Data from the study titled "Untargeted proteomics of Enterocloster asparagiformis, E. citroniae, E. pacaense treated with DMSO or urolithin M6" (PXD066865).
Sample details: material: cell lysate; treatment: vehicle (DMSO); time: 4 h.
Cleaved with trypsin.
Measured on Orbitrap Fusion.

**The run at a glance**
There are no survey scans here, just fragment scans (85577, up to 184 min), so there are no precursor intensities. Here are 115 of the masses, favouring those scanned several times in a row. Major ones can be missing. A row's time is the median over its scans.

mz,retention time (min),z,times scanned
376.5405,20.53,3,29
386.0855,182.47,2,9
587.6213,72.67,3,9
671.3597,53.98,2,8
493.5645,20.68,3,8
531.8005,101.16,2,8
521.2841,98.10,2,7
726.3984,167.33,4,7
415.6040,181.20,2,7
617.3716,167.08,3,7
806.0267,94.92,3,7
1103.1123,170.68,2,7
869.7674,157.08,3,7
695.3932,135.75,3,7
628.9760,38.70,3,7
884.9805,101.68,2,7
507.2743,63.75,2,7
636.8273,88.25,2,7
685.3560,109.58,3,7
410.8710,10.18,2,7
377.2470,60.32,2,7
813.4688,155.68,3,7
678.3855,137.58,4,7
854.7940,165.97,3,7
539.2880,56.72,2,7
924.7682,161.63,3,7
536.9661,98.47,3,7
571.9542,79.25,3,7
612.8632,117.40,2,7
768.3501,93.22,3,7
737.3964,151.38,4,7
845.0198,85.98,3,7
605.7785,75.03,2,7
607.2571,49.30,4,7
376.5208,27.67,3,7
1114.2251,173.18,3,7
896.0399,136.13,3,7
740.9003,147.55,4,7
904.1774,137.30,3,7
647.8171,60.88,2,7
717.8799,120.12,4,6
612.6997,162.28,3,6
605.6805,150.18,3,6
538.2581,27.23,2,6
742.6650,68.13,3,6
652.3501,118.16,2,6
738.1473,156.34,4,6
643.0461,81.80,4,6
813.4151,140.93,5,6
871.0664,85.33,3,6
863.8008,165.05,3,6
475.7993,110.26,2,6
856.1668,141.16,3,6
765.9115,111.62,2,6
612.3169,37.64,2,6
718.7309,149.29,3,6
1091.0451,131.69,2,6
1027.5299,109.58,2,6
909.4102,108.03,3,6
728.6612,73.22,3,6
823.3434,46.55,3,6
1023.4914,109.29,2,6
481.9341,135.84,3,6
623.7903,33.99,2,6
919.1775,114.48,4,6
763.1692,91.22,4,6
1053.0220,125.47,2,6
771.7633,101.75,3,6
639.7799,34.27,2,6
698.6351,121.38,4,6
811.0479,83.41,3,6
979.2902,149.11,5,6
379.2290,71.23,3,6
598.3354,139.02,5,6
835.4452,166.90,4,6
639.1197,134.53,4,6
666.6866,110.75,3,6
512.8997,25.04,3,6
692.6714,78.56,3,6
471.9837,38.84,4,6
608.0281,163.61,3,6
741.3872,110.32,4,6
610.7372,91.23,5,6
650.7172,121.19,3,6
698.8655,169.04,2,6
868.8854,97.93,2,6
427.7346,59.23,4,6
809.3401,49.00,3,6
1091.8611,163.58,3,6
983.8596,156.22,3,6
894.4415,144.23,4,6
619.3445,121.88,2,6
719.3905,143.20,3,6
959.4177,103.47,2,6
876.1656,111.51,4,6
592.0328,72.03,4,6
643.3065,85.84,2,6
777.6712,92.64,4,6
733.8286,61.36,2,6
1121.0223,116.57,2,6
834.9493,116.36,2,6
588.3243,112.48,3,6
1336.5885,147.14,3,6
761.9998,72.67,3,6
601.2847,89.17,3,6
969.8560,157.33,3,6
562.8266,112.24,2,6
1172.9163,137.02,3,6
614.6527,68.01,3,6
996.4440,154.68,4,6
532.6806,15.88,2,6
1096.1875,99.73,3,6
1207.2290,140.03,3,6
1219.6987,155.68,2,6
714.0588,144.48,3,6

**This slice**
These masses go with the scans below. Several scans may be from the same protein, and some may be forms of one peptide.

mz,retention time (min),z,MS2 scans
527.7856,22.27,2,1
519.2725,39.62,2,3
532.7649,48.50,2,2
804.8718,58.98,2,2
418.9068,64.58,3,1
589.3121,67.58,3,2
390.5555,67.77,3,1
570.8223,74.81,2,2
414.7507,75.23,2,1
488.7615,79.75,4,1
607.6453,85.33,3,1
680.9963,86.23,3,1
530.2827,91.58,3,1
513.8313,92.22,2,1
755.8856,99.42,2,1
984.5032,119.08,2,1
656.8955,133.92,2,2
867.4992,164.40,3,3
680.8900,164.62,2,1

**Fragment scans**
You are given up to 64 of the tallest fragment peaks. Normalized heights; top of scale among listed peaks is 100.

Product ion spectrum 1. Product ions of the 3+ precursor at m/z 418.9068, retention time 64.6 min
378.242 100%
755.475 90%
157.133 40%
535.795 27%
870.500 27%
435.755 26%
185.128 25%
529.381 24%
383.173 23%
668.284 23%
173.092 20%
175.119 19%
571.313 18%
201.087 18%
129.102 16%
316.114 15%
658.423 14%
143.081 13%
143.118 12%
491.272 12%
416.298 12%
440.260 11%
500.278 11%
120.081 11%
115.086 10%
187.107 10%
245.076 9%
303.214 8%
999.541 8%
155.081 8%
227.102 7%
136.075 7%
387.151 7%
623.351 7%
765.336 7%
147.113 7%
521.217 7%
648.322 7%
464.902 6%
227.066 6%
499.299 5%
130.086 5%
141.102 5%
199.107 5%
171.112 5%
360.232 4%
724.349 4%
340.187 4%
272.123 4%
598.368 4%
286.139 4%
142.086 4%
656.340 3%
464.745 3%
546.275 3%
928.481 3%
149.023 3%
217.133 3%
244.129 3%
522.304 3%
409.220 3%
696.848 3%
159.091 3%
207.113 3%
Assignments: 175.12 [y1+], 303.21 [y2+], 416.30 [y3+], 529.38 [y4+], 658.42 [y5+], 755.48 [y6+], 378.24 [y6++], 870.50 [y7+], 435.76 [y7++], 999.54 [y8+], 500.28 [y8++], 535.80 [y9++], 571.31 [y10++], 185.13 [b2+], 491.27 [y8-H2O++], 157.13 [a2+], 115.09 [int(AA-CO)], 143.08 [int(AA)], 173.09 [int(AE-CO)], 199.11 [int(PE-CO)], 201.09 [int(AE)], 227.07 [int(ED-H2O)], 227.10 [int(PE)], 245.08 [int(ED)], 272.12 [int(AAE)], 316.11 [int(AED)], 340.19 [int(PEL)], 387.15 [int(AAED)]
Peptide candidates:
#1 LAAEDPELLKR | high, 99%

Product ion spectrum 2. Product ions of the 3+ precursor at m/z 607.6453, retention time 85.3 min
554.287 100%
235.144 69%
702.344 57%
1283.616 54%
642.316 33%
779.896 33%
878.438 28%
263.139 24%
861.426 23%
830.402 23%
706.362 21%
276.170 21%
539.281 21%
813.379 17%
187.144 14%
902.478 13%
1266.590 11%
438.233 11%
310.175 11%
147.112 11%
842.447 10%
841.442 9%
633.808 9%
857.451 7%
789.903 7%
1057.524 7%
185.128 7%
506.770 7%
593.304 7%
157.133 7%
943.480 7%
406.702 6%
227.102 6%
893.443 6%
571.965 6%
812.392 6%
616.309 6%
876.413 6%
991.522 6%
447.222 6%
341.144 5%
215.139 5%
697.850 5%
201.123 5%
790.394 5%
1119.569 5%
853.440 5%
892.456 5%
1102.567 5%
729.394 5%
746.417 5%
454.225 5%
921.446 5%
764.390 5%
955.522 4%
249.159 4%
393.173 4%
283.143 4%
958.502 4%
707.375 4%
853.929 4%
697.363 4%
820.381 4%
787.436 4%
Assignments: 147.11 [y1+], 310.18 [y2+], 438.23 [y4+], 539.28 [y5+], 702.34 [y6+], 830.40 [y7+], 943.48 [y8+], 1057.52 [y9+], 1283.62 [y11+], 642.32 [y11++], 706.36 [y12++], 779.90 [y13++], 861.43 [y14++], 263.14 [b2+], 764.39 [b6+], 878.44 [b7+], 991.52 [b8+], 812.39 [y7-H2O+], 813.38 [y7-NH3+], 406.70 [y7-H2O++], 1266.59 [y11-NH3+], 633.81 [y11-NH3++], 697.36 [y12-H2O++], 697.85 [y12-NH3++], 235.14 [a2+], 227.10 [int(PE)], 276.17 [int(FK)], 341.14 [int(PEN)], 393.17 [int(QYT)], 454.23 [int(PENL)]
Peptide candidates:
#1 VYFKPENLQYTGAYK | high, 99%

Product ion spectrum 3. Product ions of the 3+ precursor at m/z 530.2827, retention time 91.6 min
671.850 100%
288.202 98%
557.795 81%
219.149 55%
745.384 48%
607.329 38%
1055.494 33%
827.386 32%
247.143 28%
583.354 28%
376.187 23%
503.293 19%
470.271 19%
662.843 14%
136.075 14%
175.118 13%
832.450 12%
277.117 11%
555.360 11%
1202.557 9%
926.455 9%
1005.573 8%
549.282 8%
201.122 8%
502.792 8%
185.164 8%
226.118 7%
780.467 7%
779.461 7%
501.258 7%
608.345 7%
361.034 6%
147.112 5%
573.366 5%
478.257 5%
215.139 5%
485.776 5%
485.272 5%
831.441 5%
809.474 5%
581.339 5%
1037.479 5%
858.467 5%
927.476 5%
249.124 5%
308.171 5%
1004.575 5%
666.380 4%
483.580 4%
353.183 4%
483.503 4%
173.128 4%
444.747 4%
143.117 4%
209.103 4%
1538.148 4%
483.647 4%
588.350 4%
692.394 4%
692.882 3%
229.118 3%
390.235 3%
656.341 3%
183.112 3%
Assignments: 175.12 [y1+], 288.20 [y2+], 444.75 [y7++], 557.80 [y9++], 607.33 [y10++], 671.85 [y11++], 745.38 [y12++], 247.14 [b2+], 376.19 [b3+], 549.28 [y9-NH3++], 662.84 [y11-H2O++], 219.15 [a2+], 201.12 [int(EV-CO)], 229.12 [int(EV)], 249.12 [int(FE-CO)], 277.12 [int(FE)]
Peptide candidates:
#1 VFEVPESEIRDIR | high, 99%
Likely also present: RIEAIPQIDKYLK/3 at m/z 529.65, with 147.11 [y1+], 470.27 [b4+], 583.35 [b5+], 666.38 [y5+], 779.46 [y6+], 1004.58 [y8+]

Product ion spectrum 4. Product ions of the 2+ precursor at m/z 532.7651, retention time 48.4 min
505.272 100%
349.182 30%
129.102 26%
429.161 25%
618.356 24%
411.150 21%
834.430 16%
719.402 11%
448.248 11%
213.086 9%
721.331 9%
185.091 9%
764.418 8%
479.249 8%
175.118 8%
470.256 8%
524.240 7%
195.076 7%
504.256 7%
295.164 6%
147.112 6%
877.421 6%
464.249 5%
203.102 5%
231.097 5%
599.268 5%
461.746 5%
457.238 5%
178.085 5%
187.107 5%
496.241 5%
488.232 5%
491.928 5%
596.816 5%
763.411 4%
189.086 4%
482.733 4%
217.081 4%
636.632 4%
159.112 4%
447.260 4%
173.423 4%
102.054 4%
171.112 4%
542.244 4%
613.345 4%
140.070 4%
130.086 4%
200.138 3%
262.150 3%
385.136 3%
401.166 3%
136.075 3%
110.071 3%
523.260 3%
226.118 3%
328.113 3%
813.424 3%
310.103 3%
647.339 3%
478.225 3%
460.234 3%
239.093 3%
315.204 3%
Assignments: 175.12 [y1+], 262.15 [y2+], 349.18 [y3+], 448.25 [y4+], 505.27 [y5+], 618.36 [y6+], 719.40 [y7+], 834.43 [y8+], 231.10 [b2+], 213.09 [b2-H2O+], 328.11 [b3-H2O+], 429.16 [b4-H2O+], 542.24 [b5-H2O+], 599.27 [b6-H2O+], 102.05 [a1+], 203.10 [a2+], 159.11 [int(VS-CO)], 171.11 [int(LG)], 187.11 [int(VS)], 189.09 [int(TD-CO)], 217.08 [int(TD)]
Peptide candidates:
#1 ETDTLGVSSR | high, 99%

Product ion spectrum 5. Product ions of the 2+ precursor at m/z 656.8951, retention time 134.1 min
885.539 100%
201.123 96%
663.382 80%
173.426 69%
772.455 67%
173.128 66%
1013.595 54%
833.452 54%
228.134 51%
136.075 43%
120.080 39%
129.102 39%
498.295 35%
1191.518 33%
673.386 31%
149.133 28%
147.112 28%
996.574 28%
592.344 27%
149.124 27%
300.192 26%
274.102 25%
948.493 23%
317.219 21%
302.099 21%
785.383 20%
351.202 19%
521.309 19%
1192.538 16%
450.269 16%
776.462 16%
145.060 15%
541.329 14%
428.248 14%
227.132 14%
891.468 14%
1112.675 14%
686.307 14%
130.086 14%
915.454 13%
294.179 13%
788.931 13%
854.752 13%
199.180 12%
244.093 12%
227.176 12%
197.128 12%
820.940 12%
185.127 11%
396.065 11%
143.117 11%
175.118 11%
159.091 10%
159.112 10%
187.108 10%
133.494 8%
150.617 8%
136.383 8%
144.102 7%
Assignments: 147.11 [y1+], 317.22 [y3+], 673.39 [y6+], 772.46 [y7+], 885.54 [y8+], 1013.60 [y9+], 1112.68 [y10+], 201.12 [b2+], 300.19 [b3+], 428.25 [b4+], 541.33 [b5+], 996.57 [b9+], 129.10 [y1-H2O+], 130.09 [y1-NH3+], 498.30 [y9-H2O++], 173.13 [a2+]
Peptide candidates:
#1 SLVQLVNELGIK | high, 99%

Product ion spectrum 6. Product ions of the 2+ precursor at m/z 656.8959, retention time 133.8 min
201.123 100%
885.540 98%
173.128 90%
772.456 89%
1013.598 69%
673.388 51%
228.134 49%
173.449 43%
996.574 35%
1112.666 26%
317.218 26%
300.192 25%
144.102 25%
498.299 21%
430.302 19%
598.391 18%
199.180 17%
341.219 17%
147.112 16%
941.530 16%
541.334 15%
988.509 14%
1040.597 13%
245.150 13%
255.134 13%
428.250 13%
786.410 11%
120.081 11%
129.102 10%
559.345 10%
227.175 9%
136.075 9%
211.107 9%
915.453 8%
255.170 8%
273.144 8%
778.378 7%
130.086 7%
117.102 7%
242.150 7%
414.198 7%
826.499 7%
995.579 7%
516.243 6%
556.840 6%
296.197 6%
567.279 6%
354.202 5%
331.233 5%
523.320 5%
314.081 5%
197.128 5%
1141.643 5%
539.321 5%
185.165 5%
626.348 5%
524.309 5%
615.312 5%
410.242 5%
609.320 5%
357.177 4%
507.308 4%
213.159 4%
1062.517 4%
The same precursor as scan 5 and at about the same time. The peaks in common include that scan's b9+, y1+, y3+, y6+, y7+, y8+, y9+ and y10+.
Assignments: 147.11 [y1+], 317.22 [y3+], 430.30 [y4+], 559.35 [y5+], 673.39 [y6+], 772.46 [y7+], 885.54 [y8+], 1013.60 [y9+], 507.31 [y9++], 1112.67 [y10+], 556.84 [y10++], 201.12 [b2+], 300.19 [b3+], 428.25 [b4+], 541.33 [b5+], 996.57 [b9+], 129.10 [y1-H2O+], 130.09 [y1-NH3+], 995.58 [y9-H2O+], 498.30 [y9-H2O++], 410.24 [b4-H2O+], 523.32 [b5-H2O+], 524.31 [b5-NH3+], 173.13 [a2+], 185.17 [int(LV-CO)], 213.16 [int(LV)], 228.13 [int(VQ)], 242.15 [int(QL)], 341.22 [int(LVQ)], 357.18 [int(NEL)], 414.20 [int(NELG)]
Peptide candidates:
#1 SLVQLVNELGIK | high, 99%

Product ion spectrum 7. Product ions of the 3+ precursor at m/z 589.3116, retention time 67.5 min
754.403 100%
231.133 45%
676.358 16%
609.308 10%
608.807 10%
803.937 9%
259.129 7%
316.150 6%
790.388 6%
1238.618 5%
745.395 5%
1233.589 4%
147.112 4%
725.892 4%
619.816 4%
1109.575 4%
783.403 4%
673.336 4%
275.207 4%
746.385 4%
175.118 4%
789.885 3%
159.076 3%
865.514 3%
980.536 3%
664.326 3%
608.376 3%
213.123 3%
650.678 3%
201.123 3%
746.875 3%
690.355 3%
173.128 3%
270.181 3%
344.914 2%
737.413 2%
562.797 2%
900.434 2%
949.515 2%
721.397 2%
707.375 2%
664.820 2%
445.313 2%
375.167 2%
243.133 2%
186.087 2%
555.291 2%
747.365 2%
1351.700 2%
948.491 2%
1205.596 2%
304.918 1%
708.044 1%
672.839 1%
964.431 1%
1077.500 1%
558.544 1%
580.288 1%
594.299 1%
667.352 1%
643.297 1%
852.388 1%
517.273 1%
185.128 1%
Assignments: no assignments
Peptide candidates: unidentified

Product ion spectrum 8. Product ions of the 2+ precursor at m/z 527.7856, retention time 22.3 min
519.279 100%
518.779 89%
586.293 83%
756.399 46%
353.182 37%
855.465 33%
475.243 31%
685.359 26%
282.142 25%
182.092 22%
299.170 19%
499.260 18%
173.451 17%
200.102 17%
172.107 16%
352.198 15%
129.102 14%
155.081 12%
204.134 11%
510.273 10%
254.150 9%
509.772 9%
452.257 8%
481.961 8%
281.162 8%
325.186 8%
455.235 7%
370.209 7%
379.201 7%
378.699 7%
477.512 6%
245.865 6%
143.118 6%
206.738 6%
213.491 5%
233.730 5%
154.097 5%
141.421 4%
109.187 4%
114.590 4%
Assignments: 204.13 [y2+], 499.26 [y5+], 586.29 [y6+], 685.36 [y7+], 756.40 [y8+], 378.70 [y8++], 855.47 [y9+], 200.10 [b2+], 299.17 [b3+], 370.21 [b4+], 129.10 [y1-H2O+], 182.09 [b2-H2O+], 281.16 [b3-H2O+], 282.14 [b3-NH3+], 352.20 [b4-H2O+], 353.18 [b4-NH3+], 172.11 [a2+], 518.78 [p-H2O++], 519.28 [p-H2O++ iso1]
Peptide candidates:
#1 QAVAVSGTHGK | high, 99%

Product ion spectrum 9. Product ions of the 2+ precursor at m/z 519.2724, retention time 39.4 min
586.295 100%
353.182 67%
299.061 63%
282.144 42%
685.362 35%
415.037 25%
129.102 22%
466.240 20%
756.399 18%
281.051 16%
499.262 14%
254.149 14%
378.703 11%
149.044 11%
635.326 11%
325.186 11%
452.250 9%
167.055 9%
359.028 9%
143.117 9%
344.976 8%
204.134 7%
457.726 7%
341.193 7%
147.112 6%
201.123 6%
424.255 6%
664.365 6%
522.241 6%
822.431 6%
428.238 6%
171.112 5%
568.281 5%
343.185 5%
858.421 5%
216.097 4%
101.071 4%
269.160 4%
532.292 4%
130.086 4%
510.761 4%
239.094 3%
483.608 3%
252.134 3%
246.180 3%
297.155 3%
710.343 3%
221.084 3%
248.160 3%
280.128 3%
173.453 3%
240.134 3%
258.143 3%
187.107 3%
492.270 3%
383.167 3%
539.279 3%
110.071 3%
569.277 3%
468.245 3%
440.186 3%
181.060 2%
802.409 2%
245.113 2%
Relative to scan 8, this peptide measures about 17.03 Da lighter. Recurring here: scan 8's y2+, y5+, y6+, y7+, y8+ and y8++. Shifted by that mass: that scan's b3+ to 282.14, b4+ to 353.18.
Assignments: 147.11 [y1+], 204.13 [y2+], 341.19 [y3+], 499.26 [y5+], 586.30 [y6+], 685.36 [y7+], 343.19 [y7++], 756.40 [y8+], 378.70 [y8++], 428.24 [y9++], 282.14 [b3+], 353.18 [b4+], 452.25 [b5+], 539.28 [b6+], 129.10 [y1-H2O+], 130.09 [y1-NH3+], 187.11 [y2-NH3+], 568.28 [y6-H2O+], 254.15 [a3+], 325.19 [a4+], 424.26 [a5+], 510.76 [p-NH3++], 143.12 [int(AV-CO)], 171.11 [int(AV)], 240.13 [int(AVS-H2O)], 258.14 [int(AVS)], 383.17 [int(SGTH)], 101.07 [imm(Q)], 110.07 [imm(H)]
Peptide candidates:
#1 (pyro)-QAVAVSGTHGK | high, 99%

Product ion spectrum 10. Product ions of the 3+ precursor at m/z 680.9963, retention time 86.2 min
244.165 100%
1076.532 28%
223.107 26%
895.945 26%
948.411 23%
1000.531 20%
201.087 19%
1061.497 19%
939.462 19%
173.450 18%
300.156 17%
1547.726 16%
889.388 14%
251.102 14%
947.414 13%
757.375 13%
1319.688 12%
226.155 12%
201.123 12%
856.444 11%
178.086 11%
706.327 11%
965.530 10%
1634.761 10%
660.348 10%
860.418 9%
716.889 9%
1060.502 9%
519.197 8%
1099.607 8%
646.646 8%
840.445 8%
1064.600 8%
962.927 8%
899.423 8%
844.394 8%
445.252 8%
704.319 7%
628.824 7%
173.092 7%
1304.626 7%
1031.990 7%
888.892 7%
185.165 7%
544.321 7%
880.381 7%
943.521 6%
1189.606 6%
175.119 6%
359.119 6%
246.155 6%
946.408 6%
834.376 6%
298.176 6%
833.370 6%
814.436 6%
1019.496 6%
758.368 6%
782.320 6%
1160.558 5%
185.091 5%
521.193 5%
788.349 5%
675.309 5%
Assignments: 244.17 [y2+], 943.52 [y8+], 1000.53 [y9+], 1099.61 [y10+], 1319.69 [y12+], 660.35 [y12++], 716.89 [y13++], 895.95 [y17++], 939.46 [y18++], 251.10 [b2+], 899.42 [b17++], 226.16 [y2-H2O+], 223.11 [a2+], 359.12 [int(GGED)]
Peptide candidates:
#1 YSGGEDIGYVGEVEKVDPK | fairly high, 90%

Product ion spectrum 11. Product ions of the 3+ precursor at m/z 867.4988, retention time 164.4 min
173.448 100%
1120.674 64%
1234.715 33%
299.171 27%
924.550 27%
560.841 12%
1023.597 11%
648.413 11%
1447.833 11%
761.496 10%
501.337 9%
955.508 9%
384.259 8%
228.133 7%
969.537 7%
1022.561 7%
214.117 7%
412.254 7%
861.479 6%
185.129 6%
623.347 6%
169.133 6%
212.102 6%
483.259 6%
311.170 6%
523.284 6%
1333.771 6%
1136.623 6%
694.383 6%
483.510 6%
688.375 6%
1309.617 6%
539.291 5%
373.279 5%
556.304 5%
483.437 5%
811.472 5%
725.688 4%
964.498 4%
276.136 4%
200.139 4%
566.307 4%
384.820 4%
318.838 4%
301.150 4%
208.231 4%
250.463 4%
Assignments: 373.28 [y3+], 501.34 [y4+], 648.41 [y5+], 761.50 [y6+], 924.55 [y7+], 1120.67 [y9+], 560.84 [y9++], 1234.72 [y10+], 1333.77 [y11+], 1447.83 [y12+], 185.13 [b2+], 299.17 [b3+], 412.25 [b4+], 811.47 [b9+], 969.54 [b11+], 523.28 [b6-NH3+], 623.35 [b7-H2O+], 694.38 [b8-H2O+], 1022.56 [b12-H2O+], 1136.62 [b13-NH3+], 384.26 [a4+], 861.48 [p-H2O+++], 200.14 [int(LN-CO)], 212.10 [int(NP)], 214.12 [int(NV)], 228.13 [int(LN)], 276.14 [int(FQ)], 301.15 [int(GATA)], 311.17 [int(VNP)]
Peptide candidates:
#1 ALNIGATAVGTAINVNPVYLFQIIK | high, 99%

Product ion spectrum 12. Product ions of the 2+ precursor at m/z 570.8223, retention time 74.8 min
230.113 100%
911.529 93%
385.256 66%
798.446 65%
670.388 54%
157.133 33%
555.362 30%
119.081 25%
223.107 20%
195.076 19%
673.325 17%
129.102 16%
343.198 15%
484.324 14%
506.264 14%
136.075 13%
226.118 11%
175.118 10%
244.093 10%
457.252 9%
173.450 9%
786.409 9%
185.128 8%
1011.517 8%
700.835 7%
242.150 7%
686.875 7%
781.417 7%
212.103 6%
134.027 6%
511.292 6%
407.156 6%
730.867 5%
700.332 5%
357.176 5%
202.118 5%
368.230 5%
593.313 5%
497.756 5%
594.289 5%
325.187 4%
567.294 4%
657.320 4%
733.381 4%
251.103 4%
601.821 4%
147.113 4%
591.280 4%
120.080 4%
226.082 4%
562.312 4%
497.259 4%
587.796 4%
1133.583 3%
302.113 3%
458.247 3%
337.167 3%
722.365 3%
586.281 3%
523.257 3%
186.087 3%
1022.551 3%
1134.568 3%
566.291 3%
Assignments: 175.12 [y1+], 385.26 [y3+], 484.32 [y4+], 555.36 [y5+], 670.39 [y6+], 798.45 [y7+], 911.53 [y8+], 230.11 [b2+], 343.20 [b3+], 586.28 [b5+], 657.32 [b6+], 368.23 [y3-NH3+], 781.42 [y7-NH3+], 511.29 [y9-H2O++], 212.10 [b2-H2O+], 325.19 [b3-H2O+], 202.12 [a2+], 562.31 [p-NH3++], 242.15 [int(QL)], 244.09 [int(QD)], 357.18 [int(LQD)]
Peptide candidates:
#1 TQLQDAVPIR | high, 99%

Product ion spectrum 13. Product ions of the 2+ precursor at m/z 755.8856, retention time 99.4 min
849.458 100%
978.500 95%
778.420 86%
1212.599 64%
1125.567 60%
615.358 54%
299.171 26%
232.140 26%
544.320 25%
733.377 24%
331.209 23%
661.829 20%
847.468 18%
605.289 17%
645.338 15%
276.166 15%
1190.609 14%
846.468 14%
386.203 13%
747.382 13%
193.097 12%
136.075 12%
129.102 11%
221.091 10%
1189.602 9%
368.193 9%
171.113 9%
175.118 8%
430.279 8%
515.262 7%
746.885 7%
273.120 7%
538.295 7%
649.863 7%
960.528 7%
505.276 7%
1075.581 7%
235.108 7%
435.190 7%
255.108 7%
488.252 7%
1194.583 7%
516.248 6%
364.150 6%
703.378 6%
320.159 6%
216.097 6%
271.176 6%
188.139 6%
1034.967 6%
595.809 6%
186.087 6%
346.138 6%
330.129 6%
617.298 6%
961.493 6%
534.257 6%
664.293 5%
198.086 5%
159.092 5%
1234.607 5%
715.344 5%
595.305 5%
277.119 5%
Assignments: 175.12 [y1+], 232.14 [y2+], 331.21 [y3+], 430.28 [y4+], 544.32 [y5+], 615.36 [y6+], 778.42 [y7+], 849.46 [y8+], 978.50 [y9+], 1125.57 [y10+], 1212.60 [y11+], 171.11 [b2+], 299.17 [b3+], 386.20 [b4+], 1194.58 [y11-H2O+], 661.83 [y12-H2O++], 368.19 [b4-H2O+], 515.26 [b5-H2O+], 516.25 [b5-NH3+], 715.34 [b7-H2O+], 271.18 [a3+], 746.89 [p-H2O++], 186.09 [int(GQ)], 198.09 [int(QS-H2O)], 216.10 [int(QS)], 235.11 [int(SF)], 255.11 [int(GQS-H2O)], 273.12 [int(GQS)], 277.12 [int(FE)], 346.14 [int(SFE-H2O)], 364.15 [int(SFE)], 136.08 [imm(Y)], 747.38 [p-H2O++ iso1]
Peptide candidates:
#1 LGQSFEAYANVVGR | high, 99%
Likely also present: GYVDDIIKAEETR/2 at m/z 754.88, with 221.09 [b2+], 276.17 [y2+], 320.16 [b3+], 435.19 [b4+], 605.29 [y5+], 846.47 [y7+], 1189.60 [y10+]

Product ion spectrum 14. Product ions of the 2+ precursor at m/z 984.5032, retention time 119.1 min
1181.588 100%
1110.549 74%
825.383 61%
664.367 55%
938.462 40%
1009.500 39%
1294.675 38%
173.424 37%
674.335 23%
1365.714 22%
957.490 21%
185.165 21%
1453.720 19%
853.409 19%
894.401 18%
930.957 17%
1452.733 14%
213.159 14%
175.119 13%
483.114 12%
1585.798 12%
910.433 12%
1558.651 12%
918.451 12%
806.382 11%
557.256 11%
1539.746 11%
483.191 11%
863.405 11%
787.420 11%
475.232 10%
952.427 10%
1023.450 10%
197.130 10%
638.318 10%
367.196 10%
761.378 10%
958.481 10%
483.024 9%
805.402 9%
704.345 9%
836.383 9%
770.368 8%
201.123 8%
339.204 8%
Assignments: 367.20 [y3+], 664.37 [y6+], 825.38 [y7+], 938.46 [y8+], 1009.50 [y9+], 1110.55 [y10+], 1181.59 [y11+], 1294.68 [y12+], 1365.71 [y13+], 1452.73 [y14+], 213.16 [b2+], 674.34 [b7+], 787.42 [b8+], 761.38 [y15-H2O++], 805.40 [y16-NH3++], 185.17 [a2+], 201.12 [int(SL)]
Peptide candidates:
#1 LVESSSALATALC[+58.0055]PSLGYK | fairly high, 90%

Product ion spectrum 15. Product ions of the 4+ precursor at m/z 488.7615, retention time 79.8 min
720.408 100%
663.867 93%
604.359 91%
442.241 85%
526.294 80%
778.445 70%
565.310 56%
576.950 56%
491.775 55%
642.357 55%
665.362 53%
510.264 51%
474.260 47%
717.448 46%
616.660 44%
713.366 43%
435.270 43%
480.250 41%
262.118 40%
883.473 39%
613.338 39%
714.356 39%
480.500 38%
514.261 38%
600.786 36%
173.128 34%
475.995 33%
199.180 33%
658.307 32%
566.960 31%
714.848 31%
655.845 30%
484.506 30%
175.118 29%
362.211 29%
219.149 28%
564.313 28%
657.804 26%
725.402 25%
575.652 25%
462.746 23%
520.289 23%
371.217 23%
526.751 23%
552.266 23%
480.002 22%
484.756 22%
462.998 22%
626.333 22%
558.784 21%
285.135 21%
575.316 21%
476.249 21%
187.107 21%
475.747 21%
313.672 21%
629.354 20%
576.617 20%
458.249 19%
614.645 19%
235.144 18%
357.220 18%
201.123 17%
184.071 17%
Assignments: 175.12 [y1+], 435.27 [y3+], 564.31 [y4+], 665.36 [y5+], 613.34 [y10++], 663.87 [y11++], 720.41 [y12++], 526.29 [y13+++], 575.32 [y14+++], 510.26 [b9-H2O++], 484.51 [p-NH3++++], 484.76 [p-NH3++++ iso1], 575.65 [y14+++ iso1]
Peptide candidates:
#1 NNFHITGRPLHTEFIR | fairly high, 95%

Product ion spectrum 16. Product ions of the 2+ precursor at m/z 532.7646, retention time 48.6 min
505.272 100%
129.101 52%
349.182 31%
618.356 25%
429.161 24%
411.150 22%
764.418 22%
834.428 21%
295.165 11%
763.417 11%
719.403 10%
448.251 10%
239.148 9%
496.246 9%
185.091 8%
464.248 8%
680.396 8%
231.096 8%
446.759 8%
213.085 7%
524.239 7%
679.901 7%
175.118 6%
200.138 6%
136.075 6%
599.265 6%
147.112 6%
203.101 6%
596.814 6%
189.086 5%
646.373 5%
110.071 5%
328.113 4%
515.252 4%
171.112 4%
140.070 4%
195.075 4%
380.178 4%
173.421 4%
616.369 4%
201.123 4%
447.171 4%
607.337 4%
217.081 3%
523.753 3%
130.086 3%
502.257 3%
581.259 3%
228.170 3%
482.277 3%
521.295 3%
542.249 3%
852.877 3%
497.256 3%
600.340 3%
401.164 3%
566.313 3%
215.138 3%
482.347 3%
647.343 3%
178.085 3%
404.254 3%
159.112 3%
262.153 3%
The same precursor as scan 4 and at about the same time. Shared peaks include scan 4's y1+, y2+, y3+, y4+, y5+, y6+, y7+ and y8+.
Assignments: 175.12 [y1+], 262.15 [y2+], 349.18 [y3+], 448.25 [y4+], 505.27 [y5+], 618.36 [y6+], 719.40 [y7+], 834.43 [y8+], 231.10 [b2+], 447.17 [b4+], 600.34 [y6-H2O+], 213.09 [b2-H2O+], 328.11 [b3-H2O+], 429.16 [b4-H2O+], 542.25 [b5-H2O+], 599.27 [b6-H2O+], 203.10 [a2+], 523.75 [p-H2O++], 171.11 [int(LG)], 189.09 [int(TD-CO)], 215.14 [int(TL)], 217.08 [int(TD)]
Peptide candidates:
#1 ETDTLGVSSR | high, 99%

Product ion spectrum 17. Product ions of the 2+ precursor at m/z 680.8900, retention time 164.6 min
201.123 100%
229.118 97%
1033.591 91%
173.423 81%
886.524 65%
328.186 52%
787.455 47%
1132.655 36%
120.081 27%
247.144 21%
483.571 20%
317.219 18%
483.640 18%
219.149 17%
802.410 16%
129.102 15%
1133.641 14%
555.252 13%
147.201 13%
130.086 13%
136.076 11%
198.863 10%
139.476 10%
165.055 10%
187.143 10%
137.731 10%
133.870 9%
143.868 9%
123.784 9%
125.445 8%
Assignments: 317.22 [y3+], 787.46 [y7+], 886.52 [y8+], 1033.59 [y9+], 1132.66 [y10+], 229.12 [b2+], 328.19 [b3+], 129.10 [y1-H2O+], 130.09 [y1-NH3+], 201.12 [a2+], 219.15 [int(VF-CO)], 247.14 [int(VF)], 120.08 [imm(F)]
Peptide candidates:
#1 DIVFVDEILGLK | fairly high, 90%

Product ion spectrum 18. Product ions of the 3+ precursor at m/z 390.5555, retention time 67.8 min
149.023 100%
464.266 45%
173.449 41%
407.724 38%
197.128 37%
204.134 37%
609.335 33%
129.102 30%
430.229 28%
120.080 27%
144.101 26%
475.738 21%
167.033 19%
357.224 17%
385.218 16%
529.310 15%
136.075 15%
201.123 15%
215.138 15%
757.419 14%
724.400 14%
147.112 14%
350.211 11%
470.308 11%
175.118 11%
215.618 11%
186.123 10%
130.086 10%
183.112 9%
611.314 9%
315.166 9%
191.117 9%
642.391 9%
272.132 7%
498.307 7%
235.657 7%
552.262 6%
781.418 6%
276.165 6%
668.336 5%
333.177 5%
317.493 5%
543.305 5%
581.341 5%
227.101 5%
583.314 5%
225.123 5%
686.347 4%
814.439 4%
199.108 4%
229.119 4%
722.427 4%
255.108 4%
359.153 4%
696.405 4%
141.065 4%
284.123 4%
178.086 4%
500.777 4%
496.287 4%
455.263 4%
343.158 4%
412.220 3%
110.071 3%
Assignments: 147.11 [y1+], 204.13 [y2+], 333.18 [y3+], 430.23 [y4+], 215.62 [y4++], 350.21 [y6++], 814.44 [y7+], 407.72 [y7++], 464.27 [y8++], 129.10 [y1-H2O+], 130.09 [y1-NH3+], 186.12 [y2-H2O+], 315.17 [y3-H2O+], 412.22 [y4-H2O+], 455.26 [y8-H2O++], 225.12 [b2-H2O+], 609.34 [b5-H2O+], 215.14 [a2+], 284.12 [int(PEG)], 385.22 [int(LDR)], 496.29 [int(RIPE)]
Peptide candidates:
#1 ELLDRIPEGK | high, 99%

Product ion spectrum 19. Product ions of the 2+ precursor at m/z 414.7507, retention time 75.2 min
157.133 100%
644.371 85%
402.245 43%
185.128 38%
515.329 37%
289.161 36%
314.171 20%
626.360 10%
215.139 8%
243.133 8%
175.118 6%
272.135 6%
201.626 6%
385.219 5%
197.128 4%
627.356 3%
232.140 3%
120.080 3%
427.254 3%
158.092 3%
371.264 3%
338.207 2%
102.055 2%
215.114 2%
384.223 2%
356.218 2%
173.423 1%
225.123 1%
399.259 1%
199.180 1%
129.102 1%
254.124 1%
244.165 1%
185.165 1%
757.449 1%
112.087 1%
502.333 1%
Assignments: 175.12 [y1+], 232.14 [y2+], 289.16 [y3+], 402.25 [y4+], 201.63 [y4++], 515.33 [y5+], 644.37 [y6+], 757.45 [y7+], 185.13 [b2+], 314.17 [b3+], 427.25 [b4+], 158.09 [y1-NH3+], 215.11 [y2-NH3+], 272.14 [y3-NH3+], 385.22 [y4-NH3+], 626.36 [y6-H2O+], 157.13 [a2+], 399.26 [a4+], 215.14 [int(IE-CO)], 225.12 [int(IE-H2O)], 243.13 [int(IE)], 338.21 [int(IEI-H2O)], 356.22 [int(IEI)], 102.06 [imm(E)], 112.09 [imm(R-NH3)]
Peptide candidates:
#1 AIEILGGR | high, 99%

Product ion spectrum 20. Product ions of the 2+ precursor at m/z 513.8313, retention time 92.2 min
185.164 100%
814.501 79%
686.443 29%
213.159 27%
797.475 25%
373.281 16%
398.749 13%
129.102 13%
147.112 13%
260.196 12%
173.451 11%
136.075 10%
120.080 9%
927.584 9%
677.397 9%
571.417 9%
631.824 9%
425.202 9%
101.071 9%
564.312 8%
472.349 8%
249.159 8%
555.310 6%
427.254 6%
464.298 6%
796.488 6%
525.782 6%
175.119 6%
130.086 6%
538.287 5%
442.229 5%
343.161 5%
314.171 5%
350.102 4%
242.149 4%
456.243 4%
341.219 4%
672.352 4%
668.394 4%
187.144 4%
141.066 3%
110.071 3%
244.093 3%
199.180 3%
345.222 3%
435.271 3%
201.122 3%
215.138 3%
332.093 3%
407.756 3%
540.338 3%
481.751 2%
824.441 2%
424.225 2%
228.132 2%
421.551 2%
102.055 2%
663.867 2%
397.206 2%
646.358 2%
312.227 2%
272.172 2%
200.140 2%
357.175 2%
Assignments: 147.11 [y1+], 260.20 [y2+], 373.28 [y3+], 472.35 [y4+], 571.42 [y5+], 686.44 [y6+], 814.50 [y7+], 407.76 [y7++], 927.58 [y8+], 464.30 [y8++], 213.16 [b2+], 341.22 [b3+], 456.24 [b4+], 555.31 [b5+], 129.10 [y1-H2O+], 130.09 [y1-NH3+], 796.49 [y7-H2O+], 797.48 [y7-NH3+], 398.75 [y7-H2O++], 538.29 [b5-NH3+], 185.16 [a2+], 242.15 [int(IQ)], 244.09 [int(QD)], 312.23 [int(VVL)], 314.17 [int(DVV)], 343.16 [int(QDV)], 357.18 [int(IQD)], 427.25 [int(DVVL)], 442.23 [int(QDVV)], 101.07 [imm(Q)]
Peptide candidates:
#1 VIQDVVLLK | high, 99%

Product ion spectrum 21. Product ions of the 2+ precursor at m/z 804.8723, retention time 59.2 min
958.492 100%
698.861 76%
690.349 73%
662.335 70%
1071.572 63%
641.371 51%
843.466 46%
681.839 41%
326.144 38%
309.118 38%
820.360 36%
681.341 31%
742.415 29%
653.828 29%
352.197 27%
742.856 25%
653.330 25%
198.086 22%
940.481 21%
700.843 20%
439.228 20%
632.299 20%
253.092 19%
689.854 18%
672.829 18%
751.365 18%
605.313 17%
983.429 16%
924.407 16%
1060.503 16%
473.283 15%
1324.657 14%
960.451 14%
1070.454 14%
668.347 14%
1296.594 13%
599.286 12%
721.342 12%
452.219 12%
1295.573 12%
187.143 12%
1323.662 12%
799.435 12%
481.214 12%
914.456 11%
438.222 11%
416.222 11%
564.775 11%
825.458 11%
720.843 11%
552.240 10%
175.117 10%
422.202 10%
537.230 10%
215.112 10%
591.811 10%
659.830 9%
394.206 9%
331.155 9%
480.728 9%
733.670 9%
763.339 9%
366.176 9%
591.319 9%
Assignments: no assignments
Peptide candidates: unknown

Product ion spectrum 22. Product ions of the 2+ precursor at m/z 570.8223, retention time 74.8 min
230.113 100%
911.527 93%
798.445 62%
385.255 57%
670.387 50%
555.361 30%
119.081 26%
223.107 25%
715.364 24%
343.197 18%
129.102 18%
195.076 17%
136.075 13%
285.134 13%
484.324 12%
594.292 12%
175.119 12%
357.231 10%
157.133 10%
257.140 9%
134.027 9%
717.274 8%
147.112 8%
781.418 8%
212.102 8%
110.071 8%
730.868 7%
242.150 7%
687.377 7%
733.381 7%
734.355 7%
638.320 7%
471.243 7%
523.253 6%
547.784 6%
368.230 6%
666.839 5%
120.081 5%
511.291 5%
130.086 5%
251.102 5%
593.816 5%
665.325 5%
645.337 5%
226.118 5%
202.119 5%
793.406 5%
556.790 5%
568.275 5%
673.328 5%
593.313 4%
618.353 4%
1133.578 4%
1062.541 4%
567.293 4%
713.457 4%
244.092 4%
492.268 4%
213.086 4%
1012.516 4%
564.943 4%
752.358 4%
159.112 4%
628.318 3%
Same precursor as scan 12 and at about the same time. The peaks in common include that scan's b3+, y1+, y3+, y4+, y5+, y6+, y7+ and y8+.
Assignments: 175.12 [y1+], 385.26 [y3+], 484.32 [y4+], 555.36 [y5+], 670.39 [y6+], 798.45 [y7+], 911.53 [y8+], 230.11 [b2+], 343.20 [b3+], 368.23 [y3-NH3+], 781.42 [y7-NH3+], 511.29 [y9-H2O++], 212.10 [b2-H2O+], 213.09 [b2-NH3+], 568.28 [b5-H2O+], 202.12 [a2+], 242.15 [int(QL)], 244.09 [int(QD)]
Peptide candidates:
#1 TQLQDAVPIR | high, 99%

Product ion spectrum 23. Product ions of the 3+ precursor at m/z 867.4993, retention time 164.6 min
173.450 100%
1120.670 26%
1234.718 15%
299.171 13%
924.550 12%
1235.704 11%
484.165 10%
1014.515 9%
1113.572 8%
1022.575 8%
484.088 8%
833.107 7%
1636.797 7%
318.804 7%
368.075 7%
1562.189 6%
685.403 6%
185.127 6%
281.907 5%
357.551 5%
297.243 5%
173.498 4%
Same precursor as scan 11 and at about the same time. Shared peaks include that scan's b2+, b3+, y7+, y9+ and y10+.
Assignments: 924.55 [y7+], 1120.67 [y9+], 1234.72 [y10+], 185.13 [b2+], 299.17 [b3+]
Peptide candidates:
#1 ALNIGATAVGTAINVNPVYLFQIIK | low, 60%
#2 none of these | low, 40%

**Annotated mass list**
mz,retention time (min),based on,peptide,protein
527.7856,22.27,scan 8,QAVAVSGTHGK,murC
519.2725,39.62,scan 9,(pyro)-QAVAVSGTHGK,murC
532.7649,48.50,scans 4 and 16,ETDTLGVSSR,murC
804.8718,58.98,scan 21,unknown,-
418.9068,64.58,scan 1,LAAEDPELLKR,Choline/ethanolamine kinase (C0CU31)
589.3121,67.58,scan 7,unknown,-
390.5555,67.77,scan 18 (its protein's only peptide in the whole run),ELLDRIPEGK,D-glycero-alpha-D-manno-heptose 1-phosphate guanylyltransferase (A0A3E2VST0) (rests on one peptide)
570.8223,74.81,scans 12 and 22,TQLQDAVPIR,aspartate ammonia-lyase (C0CTN1)
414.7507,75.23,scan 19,AIEILGGR,aspartate ammonia-lyase (C0CTN1)
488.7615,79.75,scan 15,NNFHITGRPLHTEFIR,aspartate ammonia-lyase (C0CTN1)
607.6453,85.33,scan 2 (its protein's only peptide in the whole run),VYFKPENLQYTGAYK,threonine ammonia-lyase (C0DA11) (rests on one peptide)
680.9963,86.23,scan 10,YSGGEDIGYVGEVEKVDPK,argB
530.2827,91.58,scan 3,VFEVPESEIRDIR,Choline/ethanolamine kinase (C0CU31)
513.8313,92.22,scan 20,VIQDVVLLK,argB
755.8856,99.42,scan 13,LGQSFEAYANVVGR,aspartate ammonia-lyase (C0CTN1)
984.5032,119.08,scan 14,LVESSSALATALC[+58.0055]PSLGYK,aspartate ammonia-lyase (C0CTN1)
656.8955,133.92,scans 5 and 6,SLVQLVNELGIK,argB
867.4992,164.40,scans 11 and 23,ALNIGATAVGTAINVNPVYLFQIIK,aspartate ammonia-lyase (C0CTN1)
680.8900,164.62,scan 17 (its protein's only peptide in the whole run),DIVFVDEILGLK,Isoaspartyl dipeptidase (A0ABV2G2Y0) (rests on one peptide)

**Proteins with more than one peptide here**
- Scans 1 and 3: 2 peptides of Choline/ethanolamine kinase (CLOSTASPAR_00480, C0CU31, [Clostridium] asparagiforme). These scans cover residues 277-287 and 345-357 of its 623 residues.
- Scans 4, 8, 9 and 16: 2 peptides of UDP-N-acetylmuramate--L-alanine ligase (murC, A0AA41FE25, Enterocloster citroniae). These scans cover residues 114-124 and 398-407 of its 461 residues.
- Scans 5, 6, 10 and 20: 3 peptides of Acetylglutamate kinase (argB, A0A3E2VJ25, Enterocloster citroniae). These scans cover residues 45-53, 107-118 and 136-154 of its 296 residues.
- Scans 11, 12, 13, 14, 15, 19 and 22: 6 peptides of aspartate ammonia-lyase (CLOSTASPAR_00329, C0CTN1, [Clostridium] asparagiforme). These scans cover residues 18-33, 101-108, 173-196, 210-234 and 387-405 of its 466 residues. Scan 23 may belong here too.